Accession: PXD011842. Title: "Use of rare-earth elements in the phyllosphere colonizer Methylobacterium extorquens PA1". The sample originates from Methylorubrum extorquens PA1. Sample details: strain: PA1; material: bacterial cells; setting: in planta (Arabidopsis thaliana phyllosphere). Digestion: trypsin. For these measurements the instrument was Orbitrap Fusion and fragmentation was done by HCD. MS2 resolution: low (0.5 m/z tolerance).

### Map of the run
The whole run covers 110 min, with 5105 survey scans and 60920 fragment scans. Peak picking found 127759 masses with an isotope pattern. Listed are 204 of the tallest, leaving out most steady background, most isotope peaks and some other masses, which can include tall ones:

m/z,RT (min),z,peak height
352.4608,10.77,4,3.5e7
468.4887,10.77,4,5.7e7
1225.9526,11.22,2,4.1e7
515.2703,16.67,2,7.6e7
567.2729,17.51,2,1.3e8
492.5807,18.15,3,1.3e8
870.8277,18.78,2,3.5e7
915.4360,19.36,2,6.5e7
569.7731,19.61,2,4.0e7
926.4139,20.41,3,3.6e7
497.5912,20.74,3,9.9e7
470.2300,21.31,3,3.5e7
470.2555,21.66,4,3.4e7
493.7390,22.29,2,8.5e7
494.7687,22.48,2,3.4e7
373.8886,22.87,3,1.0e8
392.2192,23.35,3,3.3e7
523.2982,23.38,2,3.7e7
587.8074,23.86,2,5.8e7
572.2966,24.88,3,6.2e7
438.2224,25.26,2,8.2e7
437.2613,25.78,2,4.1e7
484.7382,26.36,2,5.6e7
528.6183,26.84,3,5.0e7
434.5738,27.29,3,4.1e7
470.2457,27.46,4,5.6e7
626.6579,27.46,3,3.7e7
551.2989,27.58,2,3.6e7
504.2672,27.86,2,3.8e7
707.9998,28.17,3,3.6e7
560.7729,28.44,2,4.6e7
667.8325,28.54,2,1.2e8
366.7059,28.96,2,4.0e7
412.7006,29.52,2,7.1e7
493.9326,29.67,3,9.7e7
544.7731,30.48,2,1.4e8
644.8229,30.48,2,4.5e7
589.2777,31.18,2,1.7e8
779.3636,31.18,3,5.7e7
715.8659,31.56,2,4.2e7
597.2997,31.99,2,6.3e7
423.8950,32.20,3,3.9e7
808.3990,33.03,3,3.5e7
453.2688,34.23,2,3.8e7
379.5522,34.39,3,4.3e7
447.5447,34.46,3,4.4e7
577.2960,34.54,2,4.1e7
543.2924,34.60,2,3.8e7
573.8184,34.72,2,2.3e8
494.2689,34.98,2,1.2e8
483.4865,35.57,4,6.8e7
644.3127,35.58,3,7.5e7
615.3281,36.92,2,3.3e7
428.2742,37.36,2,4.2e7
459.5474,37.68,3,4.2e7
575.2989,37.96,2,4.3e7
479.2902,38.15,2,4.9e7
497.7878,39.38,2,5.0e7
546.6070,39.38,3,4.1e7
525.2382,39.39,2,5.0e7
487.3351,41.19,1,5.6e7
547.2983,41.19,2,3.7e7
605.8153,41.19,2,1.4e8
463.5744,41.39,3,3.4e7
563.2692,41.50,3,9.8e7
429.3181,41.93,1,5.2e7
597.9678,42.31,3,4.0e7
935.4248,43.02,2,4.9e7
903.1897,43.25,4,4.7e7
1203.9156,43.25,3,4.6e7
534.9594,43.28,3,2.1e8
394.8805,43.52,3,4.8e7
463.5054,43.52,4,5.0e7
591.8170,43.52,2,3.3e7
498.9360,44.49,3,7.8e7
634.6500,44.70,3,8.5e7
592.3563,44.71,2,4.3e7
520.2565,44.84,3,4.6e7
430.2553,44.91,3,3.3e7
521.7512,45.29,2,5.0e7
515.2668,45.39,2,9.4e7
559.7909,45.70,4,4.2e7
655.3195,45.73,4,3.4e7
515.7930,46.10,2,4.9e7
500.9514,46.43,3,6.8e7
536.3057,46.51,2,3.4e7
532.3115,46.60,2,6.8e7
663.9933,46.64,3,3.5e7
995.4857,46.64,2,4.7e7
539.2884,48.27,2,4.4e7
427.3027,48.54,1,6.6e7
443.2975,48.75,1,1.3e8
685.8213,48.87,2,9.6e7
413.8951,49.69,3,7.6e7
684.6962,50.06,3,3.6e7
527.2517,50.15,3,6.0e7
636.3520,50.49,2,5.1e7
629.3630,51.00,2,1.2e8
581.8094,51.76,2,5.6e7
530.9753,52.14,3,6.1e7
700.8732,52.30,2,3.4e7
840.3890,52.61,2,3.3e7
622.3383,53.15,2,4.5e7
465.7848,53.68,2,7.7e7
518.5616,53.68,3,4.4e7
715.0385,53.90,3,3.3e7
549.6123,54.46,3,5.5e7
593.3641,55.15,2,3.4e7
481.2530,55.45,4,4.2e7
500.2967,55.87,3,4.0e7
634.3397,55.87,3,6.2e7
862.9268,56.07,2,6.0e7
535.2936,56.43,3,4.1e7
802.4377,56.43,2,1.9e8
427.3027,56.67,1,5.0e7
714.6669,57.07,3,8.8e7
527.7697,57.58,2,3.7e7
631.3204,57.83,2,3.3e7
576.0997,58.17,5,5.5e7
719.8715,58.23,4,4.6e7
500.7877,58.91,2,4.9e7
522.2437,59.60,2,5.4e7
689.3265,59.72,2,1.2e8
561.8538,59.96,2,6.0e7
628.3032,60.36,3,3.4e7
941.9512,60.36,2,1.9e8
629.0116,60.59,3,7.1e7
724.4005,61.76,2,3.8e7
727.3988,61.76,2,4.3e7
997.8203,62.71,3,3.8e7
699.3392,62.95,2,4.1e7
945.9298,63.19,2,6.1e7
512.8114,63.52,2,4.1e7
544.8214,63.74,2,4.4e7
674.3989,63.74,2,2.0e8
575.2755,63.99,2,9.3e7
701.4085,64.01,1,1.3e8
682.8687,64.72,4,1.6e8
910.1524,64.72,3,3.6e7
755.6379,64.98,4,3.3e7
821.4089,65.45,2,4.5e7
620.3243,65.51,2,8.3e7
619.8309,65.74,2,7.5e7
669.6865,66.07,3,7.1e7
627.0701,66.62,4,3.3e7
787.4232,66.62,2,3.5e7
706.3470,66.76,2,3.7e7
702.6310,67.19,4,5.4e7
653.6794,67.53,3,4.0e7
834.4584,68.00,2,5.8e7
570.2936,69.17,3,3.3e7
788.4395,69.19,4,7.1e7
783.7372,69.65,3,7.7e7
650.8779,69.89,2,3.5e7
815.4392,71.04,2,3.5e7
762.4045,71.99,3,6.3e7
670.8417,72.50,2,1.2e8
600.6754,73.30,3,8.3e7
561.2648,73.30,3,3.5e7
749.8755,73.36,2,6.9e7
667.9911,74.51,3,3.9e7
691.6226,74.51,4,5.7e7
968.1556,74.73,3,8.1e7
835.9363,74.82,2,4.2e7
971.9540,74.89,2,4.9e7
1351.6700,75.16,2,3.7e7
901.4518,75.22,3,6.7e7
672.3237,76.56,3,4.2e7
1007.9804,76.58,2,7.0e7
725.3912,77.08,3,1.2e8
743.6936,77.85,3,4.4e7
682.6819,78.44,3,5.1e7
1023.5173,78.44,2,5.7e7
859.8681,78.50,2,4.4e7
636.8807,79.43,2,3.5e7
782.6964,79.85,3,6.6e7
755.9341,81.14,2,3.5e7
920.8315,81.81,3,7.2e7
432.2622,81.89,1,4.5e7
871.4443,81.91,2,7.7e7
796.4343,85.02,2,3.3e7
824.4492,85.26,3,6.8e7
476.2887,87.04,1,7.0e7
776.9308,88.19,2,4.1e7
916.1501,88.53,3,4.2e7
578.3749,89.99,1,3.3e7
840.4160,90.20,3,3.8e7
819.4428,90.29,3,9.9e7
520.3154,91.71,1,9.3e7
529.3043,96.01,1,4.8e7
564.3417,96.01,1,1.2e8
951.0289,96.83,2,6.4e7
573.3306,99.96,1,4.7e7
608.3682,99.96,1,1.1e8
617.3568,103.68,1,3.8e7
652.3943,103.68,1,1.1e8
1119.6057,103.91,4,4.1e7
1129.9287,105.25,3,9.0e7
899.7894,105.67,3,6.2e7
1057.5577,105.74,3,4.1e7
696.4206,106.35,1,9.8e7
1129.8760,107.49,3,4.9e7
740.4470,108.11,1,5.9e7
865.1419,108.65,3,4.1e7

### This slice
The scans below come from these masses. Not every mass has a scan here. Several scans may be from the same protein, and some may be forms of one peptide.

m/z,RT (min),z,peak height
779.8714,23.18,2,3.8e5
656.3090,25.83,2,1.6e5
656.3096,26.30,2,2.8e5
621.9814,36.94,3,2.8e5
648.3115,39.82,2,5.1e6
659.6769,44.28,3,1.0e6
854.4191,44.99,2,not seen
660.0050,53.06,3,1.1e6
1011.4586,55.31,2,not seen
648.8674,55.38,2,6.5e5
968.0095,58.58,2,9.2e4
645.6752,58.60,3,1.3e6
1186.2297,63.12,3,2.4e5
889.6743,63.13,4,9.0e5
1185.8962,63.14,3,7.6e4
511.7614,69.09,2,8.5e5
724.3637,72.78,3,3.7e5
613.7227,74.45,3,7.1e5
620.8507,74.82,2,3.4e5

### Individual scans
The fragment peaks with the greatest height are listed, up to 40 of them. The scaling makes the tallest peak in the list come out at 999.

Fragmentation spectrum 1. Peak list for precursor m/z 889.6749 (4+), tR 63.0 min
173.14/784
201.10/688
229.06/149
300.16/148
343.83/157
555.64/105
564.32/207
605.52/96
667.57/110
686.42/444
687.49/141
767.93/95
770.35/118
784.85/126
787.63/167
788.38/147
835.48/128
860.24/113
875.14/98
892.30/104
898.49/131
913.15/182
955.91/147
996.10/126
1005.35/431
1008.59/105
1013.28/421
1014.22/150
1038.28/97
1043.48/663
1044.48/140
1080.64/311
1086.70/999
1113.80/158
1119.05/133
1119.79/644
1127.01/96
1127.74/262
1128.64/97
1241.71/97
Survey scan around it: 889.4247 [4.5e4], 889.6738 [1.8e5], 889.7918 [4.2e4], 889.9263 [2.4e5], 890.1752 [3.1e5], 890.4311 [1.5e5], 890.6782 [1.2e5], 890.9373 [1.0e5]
Annotation:
  173.14 a2
  201.10 b2
  300.16 b3
  343.83 y6^2
  564.32 y10^2
  686.42 y6
  687.49 y6 13C
  770.35 y7-NH3 or y14^2
  787.63 y7
  892.30 y16^2
  898.49 y8-H2O
  913.15 y25^3
  1013.28 y19^2
  1043.48 y28^3
  1127.01 y21^2
  1127.74 y10
  1128.64 y10 13C
  1241.71 y11
Candidate: SLVEDFEDRPDVEPSGEDKAVNPNETPTLAER
Estimated confidence: probable

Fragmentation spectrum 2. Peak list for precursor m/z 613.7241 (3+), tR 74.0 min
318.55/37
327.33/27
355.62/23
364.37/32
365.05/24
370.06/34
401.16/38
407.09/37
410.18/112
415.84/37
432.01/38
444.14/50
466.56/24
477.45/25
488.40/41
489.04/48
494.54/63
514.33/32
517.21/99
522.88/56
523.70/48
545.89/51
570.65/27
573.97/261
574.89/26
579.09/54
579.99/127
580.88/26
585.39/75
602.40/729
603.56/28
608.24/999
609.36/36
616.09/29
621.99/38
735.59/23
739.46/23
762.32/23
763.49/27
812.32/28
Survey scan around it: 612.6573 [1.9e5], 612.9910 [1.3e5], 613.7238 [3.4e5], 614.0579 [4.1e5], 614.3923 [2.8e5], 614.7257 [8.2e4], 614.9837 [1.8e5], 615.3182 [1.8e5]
Annotation: none
Candidate: no peptide assigned

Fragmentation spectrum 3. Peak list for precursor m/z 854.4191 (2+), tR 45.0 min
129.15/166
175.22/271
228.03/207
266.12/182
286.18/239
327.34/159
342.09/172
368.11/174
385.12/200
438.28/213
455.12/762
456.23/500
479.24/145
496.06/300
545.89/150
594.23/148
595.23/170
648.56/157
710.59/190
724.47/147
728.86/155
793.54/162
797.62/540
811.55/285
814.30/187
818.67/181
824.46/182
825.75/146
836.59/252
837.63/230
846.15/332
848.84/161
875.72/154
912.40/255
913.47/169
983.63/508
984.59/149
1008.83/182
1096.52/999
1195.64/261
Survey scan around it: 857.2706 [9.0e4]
Annotation:
  175.22 y1
  228.03 b2
  342.09 b3
  496.06 b5-NH3
  594.23 b6-H2O
  595.23 b6-NH3
  710.59 y6
  797.62 y7
  912.40 y8
  913.47 y8 13C
  983.63 y9
  984.59 y9 13C
  1096.52 y10
  1195.64 y11
Candidate: VQNGNVIADSGESYVR
Estimated confidence: secure

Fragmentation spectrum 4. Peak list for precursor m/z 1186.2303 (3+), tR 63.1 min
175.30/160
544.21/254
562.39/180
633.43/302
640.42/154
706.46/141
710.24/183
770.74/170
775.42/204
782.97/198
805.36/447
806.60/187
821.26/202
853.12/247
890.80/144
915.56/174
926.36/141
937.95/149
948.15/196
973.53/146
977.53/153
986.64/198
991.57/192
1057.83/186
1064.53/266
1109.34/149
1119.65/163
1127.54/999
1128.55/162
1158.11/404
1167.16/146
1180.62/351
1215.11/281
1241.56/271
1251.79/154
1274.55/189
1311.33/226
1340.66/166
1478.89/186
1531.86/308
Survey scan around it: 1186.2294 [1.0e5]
Annotation:
  175.30 y1
  544.21 b5
  706.46 y13^2
  1127.54 y10
  1128.55 y10 13C
  1158.11 b21^2
  1215.11 b22^2
  1241.56 y11
  1311.33 y24^2
  1340.66 y12
  1531.86 b13
Candidate: SLVEDFEDRPDVEPSGEDKAVNPNETPTLAER with an M+1 precursor
Estimated confidence: probable

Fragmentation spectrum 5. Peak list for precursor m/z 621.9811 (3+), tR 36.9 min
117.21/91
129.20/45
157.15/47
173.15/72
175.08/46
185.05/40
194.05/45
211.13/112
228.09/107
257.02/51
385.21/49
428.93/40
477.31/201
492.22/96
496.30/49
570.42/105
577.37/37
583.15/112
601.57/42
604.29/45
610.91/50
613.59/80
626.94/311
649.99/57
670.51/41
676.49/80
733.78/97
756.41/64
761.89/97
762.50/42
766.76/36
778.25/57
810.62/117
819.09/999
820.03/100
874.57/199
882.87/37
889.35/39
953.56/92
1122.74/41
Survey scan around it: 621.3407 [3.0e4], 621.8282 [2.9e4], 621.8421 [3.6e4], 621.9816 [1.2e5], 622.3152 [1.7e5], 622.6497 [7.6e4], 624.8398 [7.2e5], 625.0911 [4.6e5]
Against scan 3, the neutral mass is about 156.10 Da heavier. Recurring here: scan 3's b2 and y1. Shifted by that mass: scan 3's y7 to 953.56 (y8 here).
Annotation:
  157.15 y1-H2O
  175.08 y1
  211.13 b2-NH3
  228.09 b2
  477.31 y8^2
  496.30 b5-NH3
  570.42 y10^2
  626.94 y11^2
  676.49 y12^2
  733.78 y13^2
  761.89 y14^2
  819.09 y15^2
  882.87 y16^2
  953.56 y8
Candidate: VQNGNVIADSGESYVRR
Estimated confidence: secure

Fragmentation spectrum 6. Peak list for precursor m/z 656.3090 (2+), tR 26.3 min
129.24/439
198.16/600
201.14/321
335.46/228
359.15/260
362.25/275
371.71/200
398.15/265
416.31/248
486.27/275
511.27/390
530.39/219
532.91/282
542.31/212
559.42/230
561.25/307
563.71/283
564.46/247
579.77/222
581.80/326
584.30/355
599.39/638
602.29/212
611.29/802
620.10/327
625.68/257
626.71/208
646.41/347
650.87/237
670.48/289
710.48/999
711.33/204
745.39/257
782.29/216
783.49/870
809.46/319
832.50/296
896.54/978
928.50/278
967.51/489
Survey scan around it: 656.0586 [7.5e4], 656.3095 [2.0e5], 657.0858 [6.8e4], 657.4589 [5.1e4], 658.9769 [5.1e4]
Annotation:
  129.24 y1-H2O
  198.16 b3-H2O
  398.15 b5-H2O
  416.31 b5
  584.30 y11^2 or b7-H2O
  602.29 b7
  611.29 y5
  710.48 y6
  711.33 y6 13C
  809.46 y7
  896.54 y8
  967.51 y9
Candidate: GSAEASVVDM(ox)TTK
Estimated confidence: secure

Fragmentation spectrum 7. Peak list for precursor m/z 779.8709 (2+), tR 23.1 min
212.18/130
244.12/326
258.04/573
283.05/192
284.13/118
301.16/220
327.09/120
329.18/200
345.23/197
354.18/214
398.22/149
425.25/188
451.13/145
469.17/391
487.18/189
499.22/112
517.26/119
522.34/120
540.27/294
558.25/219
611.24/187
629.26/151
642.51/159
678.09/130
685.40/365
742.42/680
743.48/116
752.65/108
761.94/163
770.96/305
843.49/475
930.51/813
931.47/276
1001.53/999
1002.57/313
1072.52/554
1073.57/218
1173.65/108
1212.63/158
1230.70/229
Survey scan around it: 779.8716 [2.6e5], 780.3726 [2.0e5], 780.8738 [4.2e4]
Annotation:
  244.12 y2
  258.04 b3
  301.16 a4
  329.18 b4
  345.23 y3
  469.17 b6-H2O
  487.18 b6
  499.22 y5-H2O
  517.26 y5
  540.27 b7-H2O
  558.25 b7
  611.24 b8-H2O
  629.26 b8
  642.51 y15-H2O^2
  678.09 y16-H2O^2
  685.40 y7
  742.42 y8
  743.48 y8 13C
  770.96 parent-H2O^2
  843.49 y9
  930.51 y10
  931.47 y10 13C
  1001.53 y11
  1002.57 y11 13C
  1072.52 y12
  1073.57 y12 13C
  1173.65 y13
  1212.63 y14-H2O
  1230.70 y14
Candidate: ADAAGTAASTGPAGDTPK
Estimated confidence: secure

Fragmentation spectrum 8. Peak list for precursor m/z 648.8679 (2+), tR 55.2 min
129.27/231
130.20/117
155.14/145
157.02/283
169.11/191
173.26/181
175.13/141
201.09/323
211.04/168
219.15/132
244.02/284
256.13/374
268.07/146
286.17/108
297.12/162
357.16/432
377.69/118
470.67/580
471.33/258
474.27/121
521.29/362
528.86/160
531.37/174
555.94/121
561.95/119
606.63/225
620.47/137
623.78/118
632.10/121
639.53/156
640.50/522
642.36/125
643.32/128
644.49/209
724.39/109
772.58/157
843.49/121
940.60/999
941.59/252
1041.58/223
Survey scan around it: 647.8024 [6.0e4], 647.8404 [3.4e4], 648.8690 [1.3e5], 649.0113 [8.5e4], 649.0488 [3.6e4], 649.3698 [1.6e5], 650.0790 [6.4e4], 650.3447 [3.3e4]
Annotation:
  129.27 a2
  157.02 b2
  175.13 y1
  256.13 b3
  357.16 b4
  470.67 y8^2
  521.29 y9^2
  531.37 y4
  620.47 y11^2
  644.49 y5
  772.58 y6
  843.49 y7
  940.60 y8
  941.59 y8 13C
  1041.58 y9
Candidate: GVVTPAQLENIR
Estimated confidence: secure

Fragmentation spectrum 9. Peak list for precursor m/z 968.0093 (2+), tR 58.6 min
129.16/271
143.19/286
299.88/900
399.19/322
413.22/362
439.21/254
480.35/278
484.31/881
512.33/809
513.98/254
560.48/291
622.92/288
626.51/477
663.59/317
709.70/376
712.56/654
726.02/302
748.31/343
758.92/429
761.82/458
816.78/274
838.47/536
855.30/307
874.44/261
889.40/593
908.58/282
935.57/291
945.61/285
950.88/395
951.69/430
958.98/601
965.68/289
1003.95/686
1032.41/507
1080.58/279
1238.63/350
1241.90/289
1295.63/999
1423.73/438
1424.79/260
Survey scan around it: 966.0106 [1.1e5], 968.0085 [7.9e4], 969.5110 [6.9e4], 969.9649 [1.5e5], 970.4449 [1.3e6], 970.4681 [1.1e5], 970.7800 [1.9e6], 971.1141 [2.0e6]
Annotation:
  129.16 y1-H2O
  143.19 a2
  413.22 b4
  480.35 y4
  484.31 a5
  512.33 b5
  712.56 y14^2
  761.82 y15^2
  838.47 b9-NH3
  874.44 y17-H2O^2 or y17-NH3^2
  951.69 y9
  958.98 parent-H2O^2
  1080.58 y10
  1238.63 y12
  1295.63 y13
  1423.73 y14
  1424.79 y14 13C
Candidate: GIELVKGSAEASVVDMTTK
Estimated confidence: secure

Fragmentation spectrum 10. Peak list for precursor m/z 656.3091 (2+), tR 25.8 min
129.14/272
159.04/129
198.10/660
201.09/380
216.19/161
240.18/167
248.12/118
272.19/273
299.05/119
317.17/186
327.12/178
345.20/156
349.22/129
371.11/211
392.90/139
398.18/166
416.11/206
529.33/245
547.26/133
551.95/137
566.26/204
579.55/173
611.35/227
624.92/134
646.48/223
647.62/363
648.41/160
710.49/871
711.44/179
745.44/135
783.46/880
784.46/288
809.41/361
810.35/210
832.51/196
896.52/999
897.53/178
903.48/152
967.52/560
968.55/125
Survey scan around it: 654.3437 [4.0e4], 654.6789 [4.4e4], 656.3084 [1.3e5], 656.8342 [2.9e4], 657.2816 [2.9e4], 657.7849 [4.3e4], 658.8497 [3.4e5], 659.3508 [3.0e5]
Same precursor as scan 6 and at about the same time. The peaks in common include that scan's b5, y5, y6, y7, y8 and y9.
Annotation:
  129.14 y1-H2O
  198.10 b3-H2O
  216.19 b3
  248.12 y2
  317.17 a4
  327.12 b4-H2O
  345.20 b4
  349.22 y3
  398.18 b5-H2O
  416.11 b5
  611.35 y5
  647.62 parent-H2O^2
  710.49 y6
  711.44 y6 13C
  809.41 y7
  810.35 y7 13C
  896.52 y8
  897.53 y8 13C
  967.52 y9
  968.55 y9 13C
Candidate: GSAEASVVDM(ox)TTK
Estimated confidence: secure

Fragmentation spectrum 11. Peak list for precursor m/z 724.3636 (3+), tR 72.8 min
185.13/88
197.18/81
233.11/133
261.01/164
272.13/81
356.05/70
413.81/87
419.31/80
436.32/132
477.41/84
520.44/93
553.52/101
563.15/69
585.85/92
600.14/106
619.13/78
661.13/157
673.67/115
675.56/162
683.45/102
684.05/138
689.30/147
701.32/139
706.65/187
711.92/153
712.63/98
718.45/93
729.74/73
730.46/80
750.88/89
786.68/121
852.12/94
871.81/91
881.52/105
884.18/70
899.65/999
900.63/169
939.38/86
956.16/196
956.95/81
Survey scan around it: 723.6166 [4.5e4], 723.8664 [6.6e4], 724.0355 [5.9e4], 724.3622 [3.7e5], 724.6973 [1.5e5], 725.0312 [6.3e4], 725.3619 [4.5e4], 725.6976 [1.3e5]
Annotation:
  233.11 a2
  261.01 b2
  356.05 b3-H2O
  436.32 y8^2
  675.56 y6
  718.45 parent-H2O^3
  750.88 y13^2
  786.68 y14^2
  899.65 y16^2
  956.16 y17^2
Candidate: EMLPEAWRGETPVLC(cam)VAGR
Estimated confidence: probable

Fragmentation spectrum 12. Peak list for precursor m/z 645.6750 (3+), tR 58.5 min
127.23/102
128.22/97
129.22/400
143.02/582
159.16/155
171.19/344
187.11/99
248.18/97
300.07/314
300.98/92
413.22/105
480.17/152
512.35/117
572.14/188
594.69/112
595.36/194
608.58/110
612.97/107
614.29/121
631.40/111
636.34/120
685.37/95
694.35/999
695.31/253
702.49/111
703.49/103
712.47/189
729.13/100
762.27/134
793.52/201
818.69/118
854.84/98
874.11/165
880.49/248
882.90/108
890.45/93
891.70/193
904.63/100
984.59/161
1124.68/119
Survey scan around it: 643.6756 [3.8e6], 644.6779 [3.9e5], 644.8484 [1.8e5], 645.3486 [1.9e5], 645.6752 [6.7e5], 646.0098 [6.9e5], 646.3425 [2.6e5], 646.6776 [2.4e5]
Same neutral mass as scan 9, in a different charge state and at about the same time. Shared peaks include that scan's b4, b5, y4, y14^2 and y15^2.
Annotation:
  129.22 y1-H2O
  143.02 a2
  171.19 b2
  248.18 y2
  300.07 b3
  413.22 b4
  480.17 y4
  512.35 b5
  572.14 b12^2
  595.36 y5
  694.35 y6
  695.31 y6 13C
  712.47 y14^2
  762.27 y15^2
  793.52 y7
  818.69 y16^2
  874.11 y17-H2O^2
  880.49 y8
  882.90 y17^2
  984.59 b10
  1124.68 b12-H2O
Candidate: GIELVKGSAEASVVDMTTK
Estimated confidence: secure

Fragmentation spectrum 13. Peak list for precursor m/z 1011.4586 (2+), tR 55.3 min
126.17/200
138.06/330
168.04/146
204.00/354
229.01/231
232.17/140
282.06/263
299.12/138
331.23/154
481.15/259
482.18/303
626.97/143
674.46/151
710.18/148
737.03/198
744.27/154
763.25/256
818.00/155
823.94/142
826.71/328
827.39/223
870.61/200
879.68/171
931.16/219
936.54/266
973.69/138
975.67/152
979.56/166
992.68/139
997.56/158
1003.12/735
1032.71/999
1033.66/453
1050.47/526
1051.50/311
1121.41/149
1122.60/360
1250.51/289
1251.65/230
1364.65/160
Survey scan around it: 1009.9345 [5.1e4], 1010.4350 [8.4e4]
Annotation:
  282.06 b3-NH3
  299.12 b3
  481.15 b5-H2O
  482.18 b5-NH3
  744.27 a7
  763.25 y7
  979.56 y9
  1050.47 y10
  1051.50 y10 13C
  1121.41 y11
  1250.51 y12
  1251.65 y12 13C
Candidate: QAVEAC(cam)LEAATDGSETVDR
Estimated confidence: probable

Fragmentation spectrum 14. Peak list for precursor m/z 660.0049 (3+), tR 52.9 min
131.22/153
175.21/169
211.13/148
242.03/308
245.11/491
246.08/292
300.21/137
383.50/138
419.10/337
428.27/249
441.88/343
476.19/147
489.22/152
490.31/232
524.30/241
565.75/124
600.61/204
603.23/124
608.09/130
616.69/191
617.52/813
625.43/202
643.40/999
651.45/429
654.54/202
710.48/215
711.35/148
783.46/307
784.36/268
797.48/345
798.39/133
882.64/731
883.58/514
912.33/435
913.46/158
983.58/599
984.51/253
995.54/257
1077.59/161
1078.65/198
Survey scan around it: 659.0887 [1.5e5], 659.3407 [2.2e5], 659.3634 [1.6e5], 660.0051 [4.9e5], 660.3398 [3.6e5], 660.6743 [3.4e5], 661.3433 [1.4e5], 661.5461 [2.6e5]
Compared with scan 3, the neutral mass is about 270.17 Da heavier. Shared peaks include scan 3's y1, y6, y7, y8 and y9.
Annotation:
  175.21 y1
  242.03 a2
  441.88 b8^2
  524.30 y4
  651.45 b6-H2O
  710.48 y6
  783.46 b7
  797.48 y7
  798.39 y7 13C
  882.64 b8
  883.58 b8 13C
  912.33 y8
  913.46 y8 13C
  983.58 y9
  984.51 y9 13C
  995.54 b9
Candidate: LRVQN(deam)GNVIADSGESYVR
Estimated confidence: favoured
Lower-ranked matches: LRVQNGN(deam)VIADSGESYVR [outside chance]

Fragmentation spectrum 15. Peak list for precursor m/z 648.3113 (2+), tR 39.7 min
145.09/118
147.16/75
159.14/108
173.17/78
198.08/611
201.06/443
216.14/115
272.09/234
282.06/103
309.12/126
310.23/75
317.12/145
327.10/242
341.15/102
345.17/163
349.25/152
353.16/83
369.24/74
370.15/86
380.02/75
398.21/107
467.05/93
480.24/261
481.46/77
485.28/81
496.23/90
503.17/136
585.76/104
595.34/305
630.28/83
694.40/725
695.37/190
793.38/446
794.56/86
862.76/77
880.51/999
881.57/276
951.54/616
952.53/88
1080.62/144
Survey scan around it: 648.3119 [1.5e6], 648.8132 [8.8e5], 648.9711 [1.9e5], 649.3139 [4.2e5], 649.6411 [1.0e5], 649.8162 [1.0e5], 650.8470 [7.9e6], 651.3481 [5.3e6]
Compared with scan 6, this peptide measures about 16.00 Da lighter. Moved by the same mass: that scan's y5 to 595.34, y6 to 694.40, y7 to 793.38, y8 to 880.51, y9 to 951.54.
Annotation:
  145.09 b2
  147.16 y1
  198.08 b3-H2O
  216.14 b3
  317.12 a4
  327.10 b4-H2O
  345.17 b4
  349.25 y3
  398.21 b5-H2O
  480.24 y4
  485.28 b6-H2O
  503.17 b6
  595.34 y5
  694.40 y6
  695.37 y6 13C
  793.38 y7
  794.56 y7 13C
  880.51 y8
  881.57 y8 13C
  951.54 y9
  952.53 y9 13C
  1080.62 y10
Candidate: GSAEASVVDMTTK
Estimated confidence: secure

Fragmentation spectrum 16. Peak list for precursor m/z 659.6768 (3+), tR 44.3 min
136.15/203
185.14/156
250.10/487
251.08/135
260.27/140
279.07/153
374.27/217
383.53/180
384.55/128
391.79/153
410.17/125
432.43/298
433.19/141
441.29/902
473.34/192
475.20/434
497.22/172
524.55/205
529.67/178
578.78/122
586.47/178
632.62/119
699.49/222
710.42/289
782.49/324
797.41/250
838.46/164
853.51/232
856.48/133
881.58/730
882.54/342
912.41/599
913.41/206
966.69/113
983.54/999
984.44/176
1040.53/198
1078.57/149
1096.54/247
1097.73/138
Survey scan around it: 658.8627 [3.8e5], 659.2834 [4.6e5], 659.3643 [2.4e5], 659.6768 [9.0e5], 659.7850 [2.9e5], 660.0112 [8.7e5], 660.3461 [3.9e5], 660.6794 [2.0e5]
Compared with scan 3, this peptide measures about 269.18 Da heavier. Shared peaks include scan 3's y6, y7, y8, y9 and y10.
Annotation:
  136.15 imm Y
  185.14 b3^2
  391.79 b7^2
  441.29 b8^2
  524.55 b10-H2O^2
  710.42 y6
  782.49 b7
  797.41 y7
  853.51 a8
  881.58 b8
  882.54 b8 13C
  912.41 y8
  913.41 y8 13C
  983.54 y9
  984.44 y9 13C
  1078.57 y10-H2O
  1096.54 y10
  1097.73 y10 13C
Candidate: LRVQNGNVIADSGESYVR
Estimated confidence: secure

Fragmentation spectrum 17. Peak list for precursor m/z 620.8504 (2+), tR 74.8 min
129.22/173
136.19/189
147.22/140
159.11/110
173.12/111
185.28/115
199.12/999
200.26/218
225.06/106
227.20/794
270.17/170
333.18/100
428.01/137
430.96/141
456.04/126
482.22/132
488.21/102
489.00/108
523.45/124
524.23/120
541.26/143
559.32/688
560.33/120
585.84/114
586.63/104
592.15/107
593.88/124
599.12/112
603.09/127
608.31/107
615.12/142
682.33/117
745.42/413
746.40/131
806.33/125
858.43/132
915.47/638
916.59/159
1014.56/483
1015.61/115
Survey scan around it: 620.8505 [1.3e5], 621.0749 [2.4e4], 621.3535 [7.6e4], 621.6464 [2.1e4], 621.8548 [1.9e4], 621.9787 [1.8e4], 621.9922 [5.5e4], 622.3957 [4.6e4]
Annotation:
  129.22 y1-H2O
  147.22 y1
  159.11 imm W
  199.12 a2
  227.20 b2
  333.18 y3
  541.26 y5-H2O
  559.32 y5
  560.33 y5 13C
  682.33 b6
  745.42 y6
  746.40 y6 13C
  858.43 y7
  915.47 y8
  916.59 y8 13C
  1014.56 y9
  1015.61 y9 13C
Candidate: LLVGLWPEGEK
Estimated confidence: secure

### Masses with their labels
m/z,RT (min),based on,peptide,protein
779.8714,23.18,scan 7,ADAAGTAASTGPAGDTPK,AI-2E family transporter (A0AAX3WE18)
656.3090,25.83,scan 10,GSAEASVVDM(ox)TTK,DUF1508 domain-containing protein (A0A1S1P0R7)
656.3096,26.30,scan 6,GSAEASVVDM(ox)TTK,DUF1508 domain-containing protein (A0A1S1P0R7)
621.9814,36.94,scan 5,VQNGNVIADSGESYVRR,DUF1508 domain-containing protein (A0A1S1P0R7)
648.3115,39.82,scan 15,GSAEASVVDMTTK,DUF1508 domain-containing protein (A0A1S1P0R7)
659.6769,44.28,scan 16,LRVQNGNVIADSGESYVR,DUF1508 domain-containing protein (A0A1S1P0R7)
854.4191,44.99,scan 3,VQNGNVIADSGESYVR,DUF1508 domain-containing protein (A0A1S1P0R7)
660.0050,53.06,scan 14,LRVQN(deam)GNVIADSGESYVR (site uncertain),DUF1508 domain-containing protein (A0A1S1P0R7)
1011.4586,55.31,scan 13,QAVEAC(cam)LEAATDGSETVDR,a variant or close relative of AI-2E family transporter (A0AAX3WE18)
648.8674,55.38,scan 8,GVVTPAQLENIR,AI-2E family transporter (A0AAX3WE18)
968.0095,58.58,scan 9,GIELVKGSAEASVVDMTTK,DUF1508 domain-containing protein (A0A1S1P0R7)
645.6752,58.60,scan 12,GIELVKGSAEASVVDMTTK,DUF1508 domain-containing protein (A0A1S1P0R7)
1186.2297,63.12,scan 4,SLVEDFEDRPDVEPSGEDKAVNPNETPTLAER with an M+1 precursor,AI-2E family transporter (A0AAX3WE18)
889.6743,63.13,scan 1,SLVEDFEDRPDVEPSGEDKAVNPNETPTLAER,AI-2E family transporter (A0AAX3WE18)
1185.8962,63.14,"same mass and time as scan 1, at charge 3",SLVEDFEDRPDVEPSGEDKAVNPNETPTLAER,AI-2E family transporter (A0AAX3WE18)
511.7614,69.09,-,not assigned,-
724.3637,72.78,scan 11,EMLPEAWRGETPVLC(cam)VAGR,AI-2E family transporter (A0AAX3WE18)
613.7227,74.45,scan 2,not assigned,-
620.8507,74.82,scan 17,LLVGLWPEGEK,AI-2E family transporter (A0AAX3WE18)

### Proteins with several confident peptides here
- Scans 1, 4, 7, 8, 11, 13 and 17: 6 peptides of AI-2E family transporter (KEC54_21530, A0AAX3WE18, Methylorubrum extorquens) or of its close relatives.
- Scans 3, 5, 6, 9, 10, 12, 14, 15 and 16: 5 peptides of DUF1508 domain-containing protein (BK022_23070, A0A1S1P0R7, Methylorubrum extorquens). These scans cover residues 17-35 and 41-59 of its 61 residues.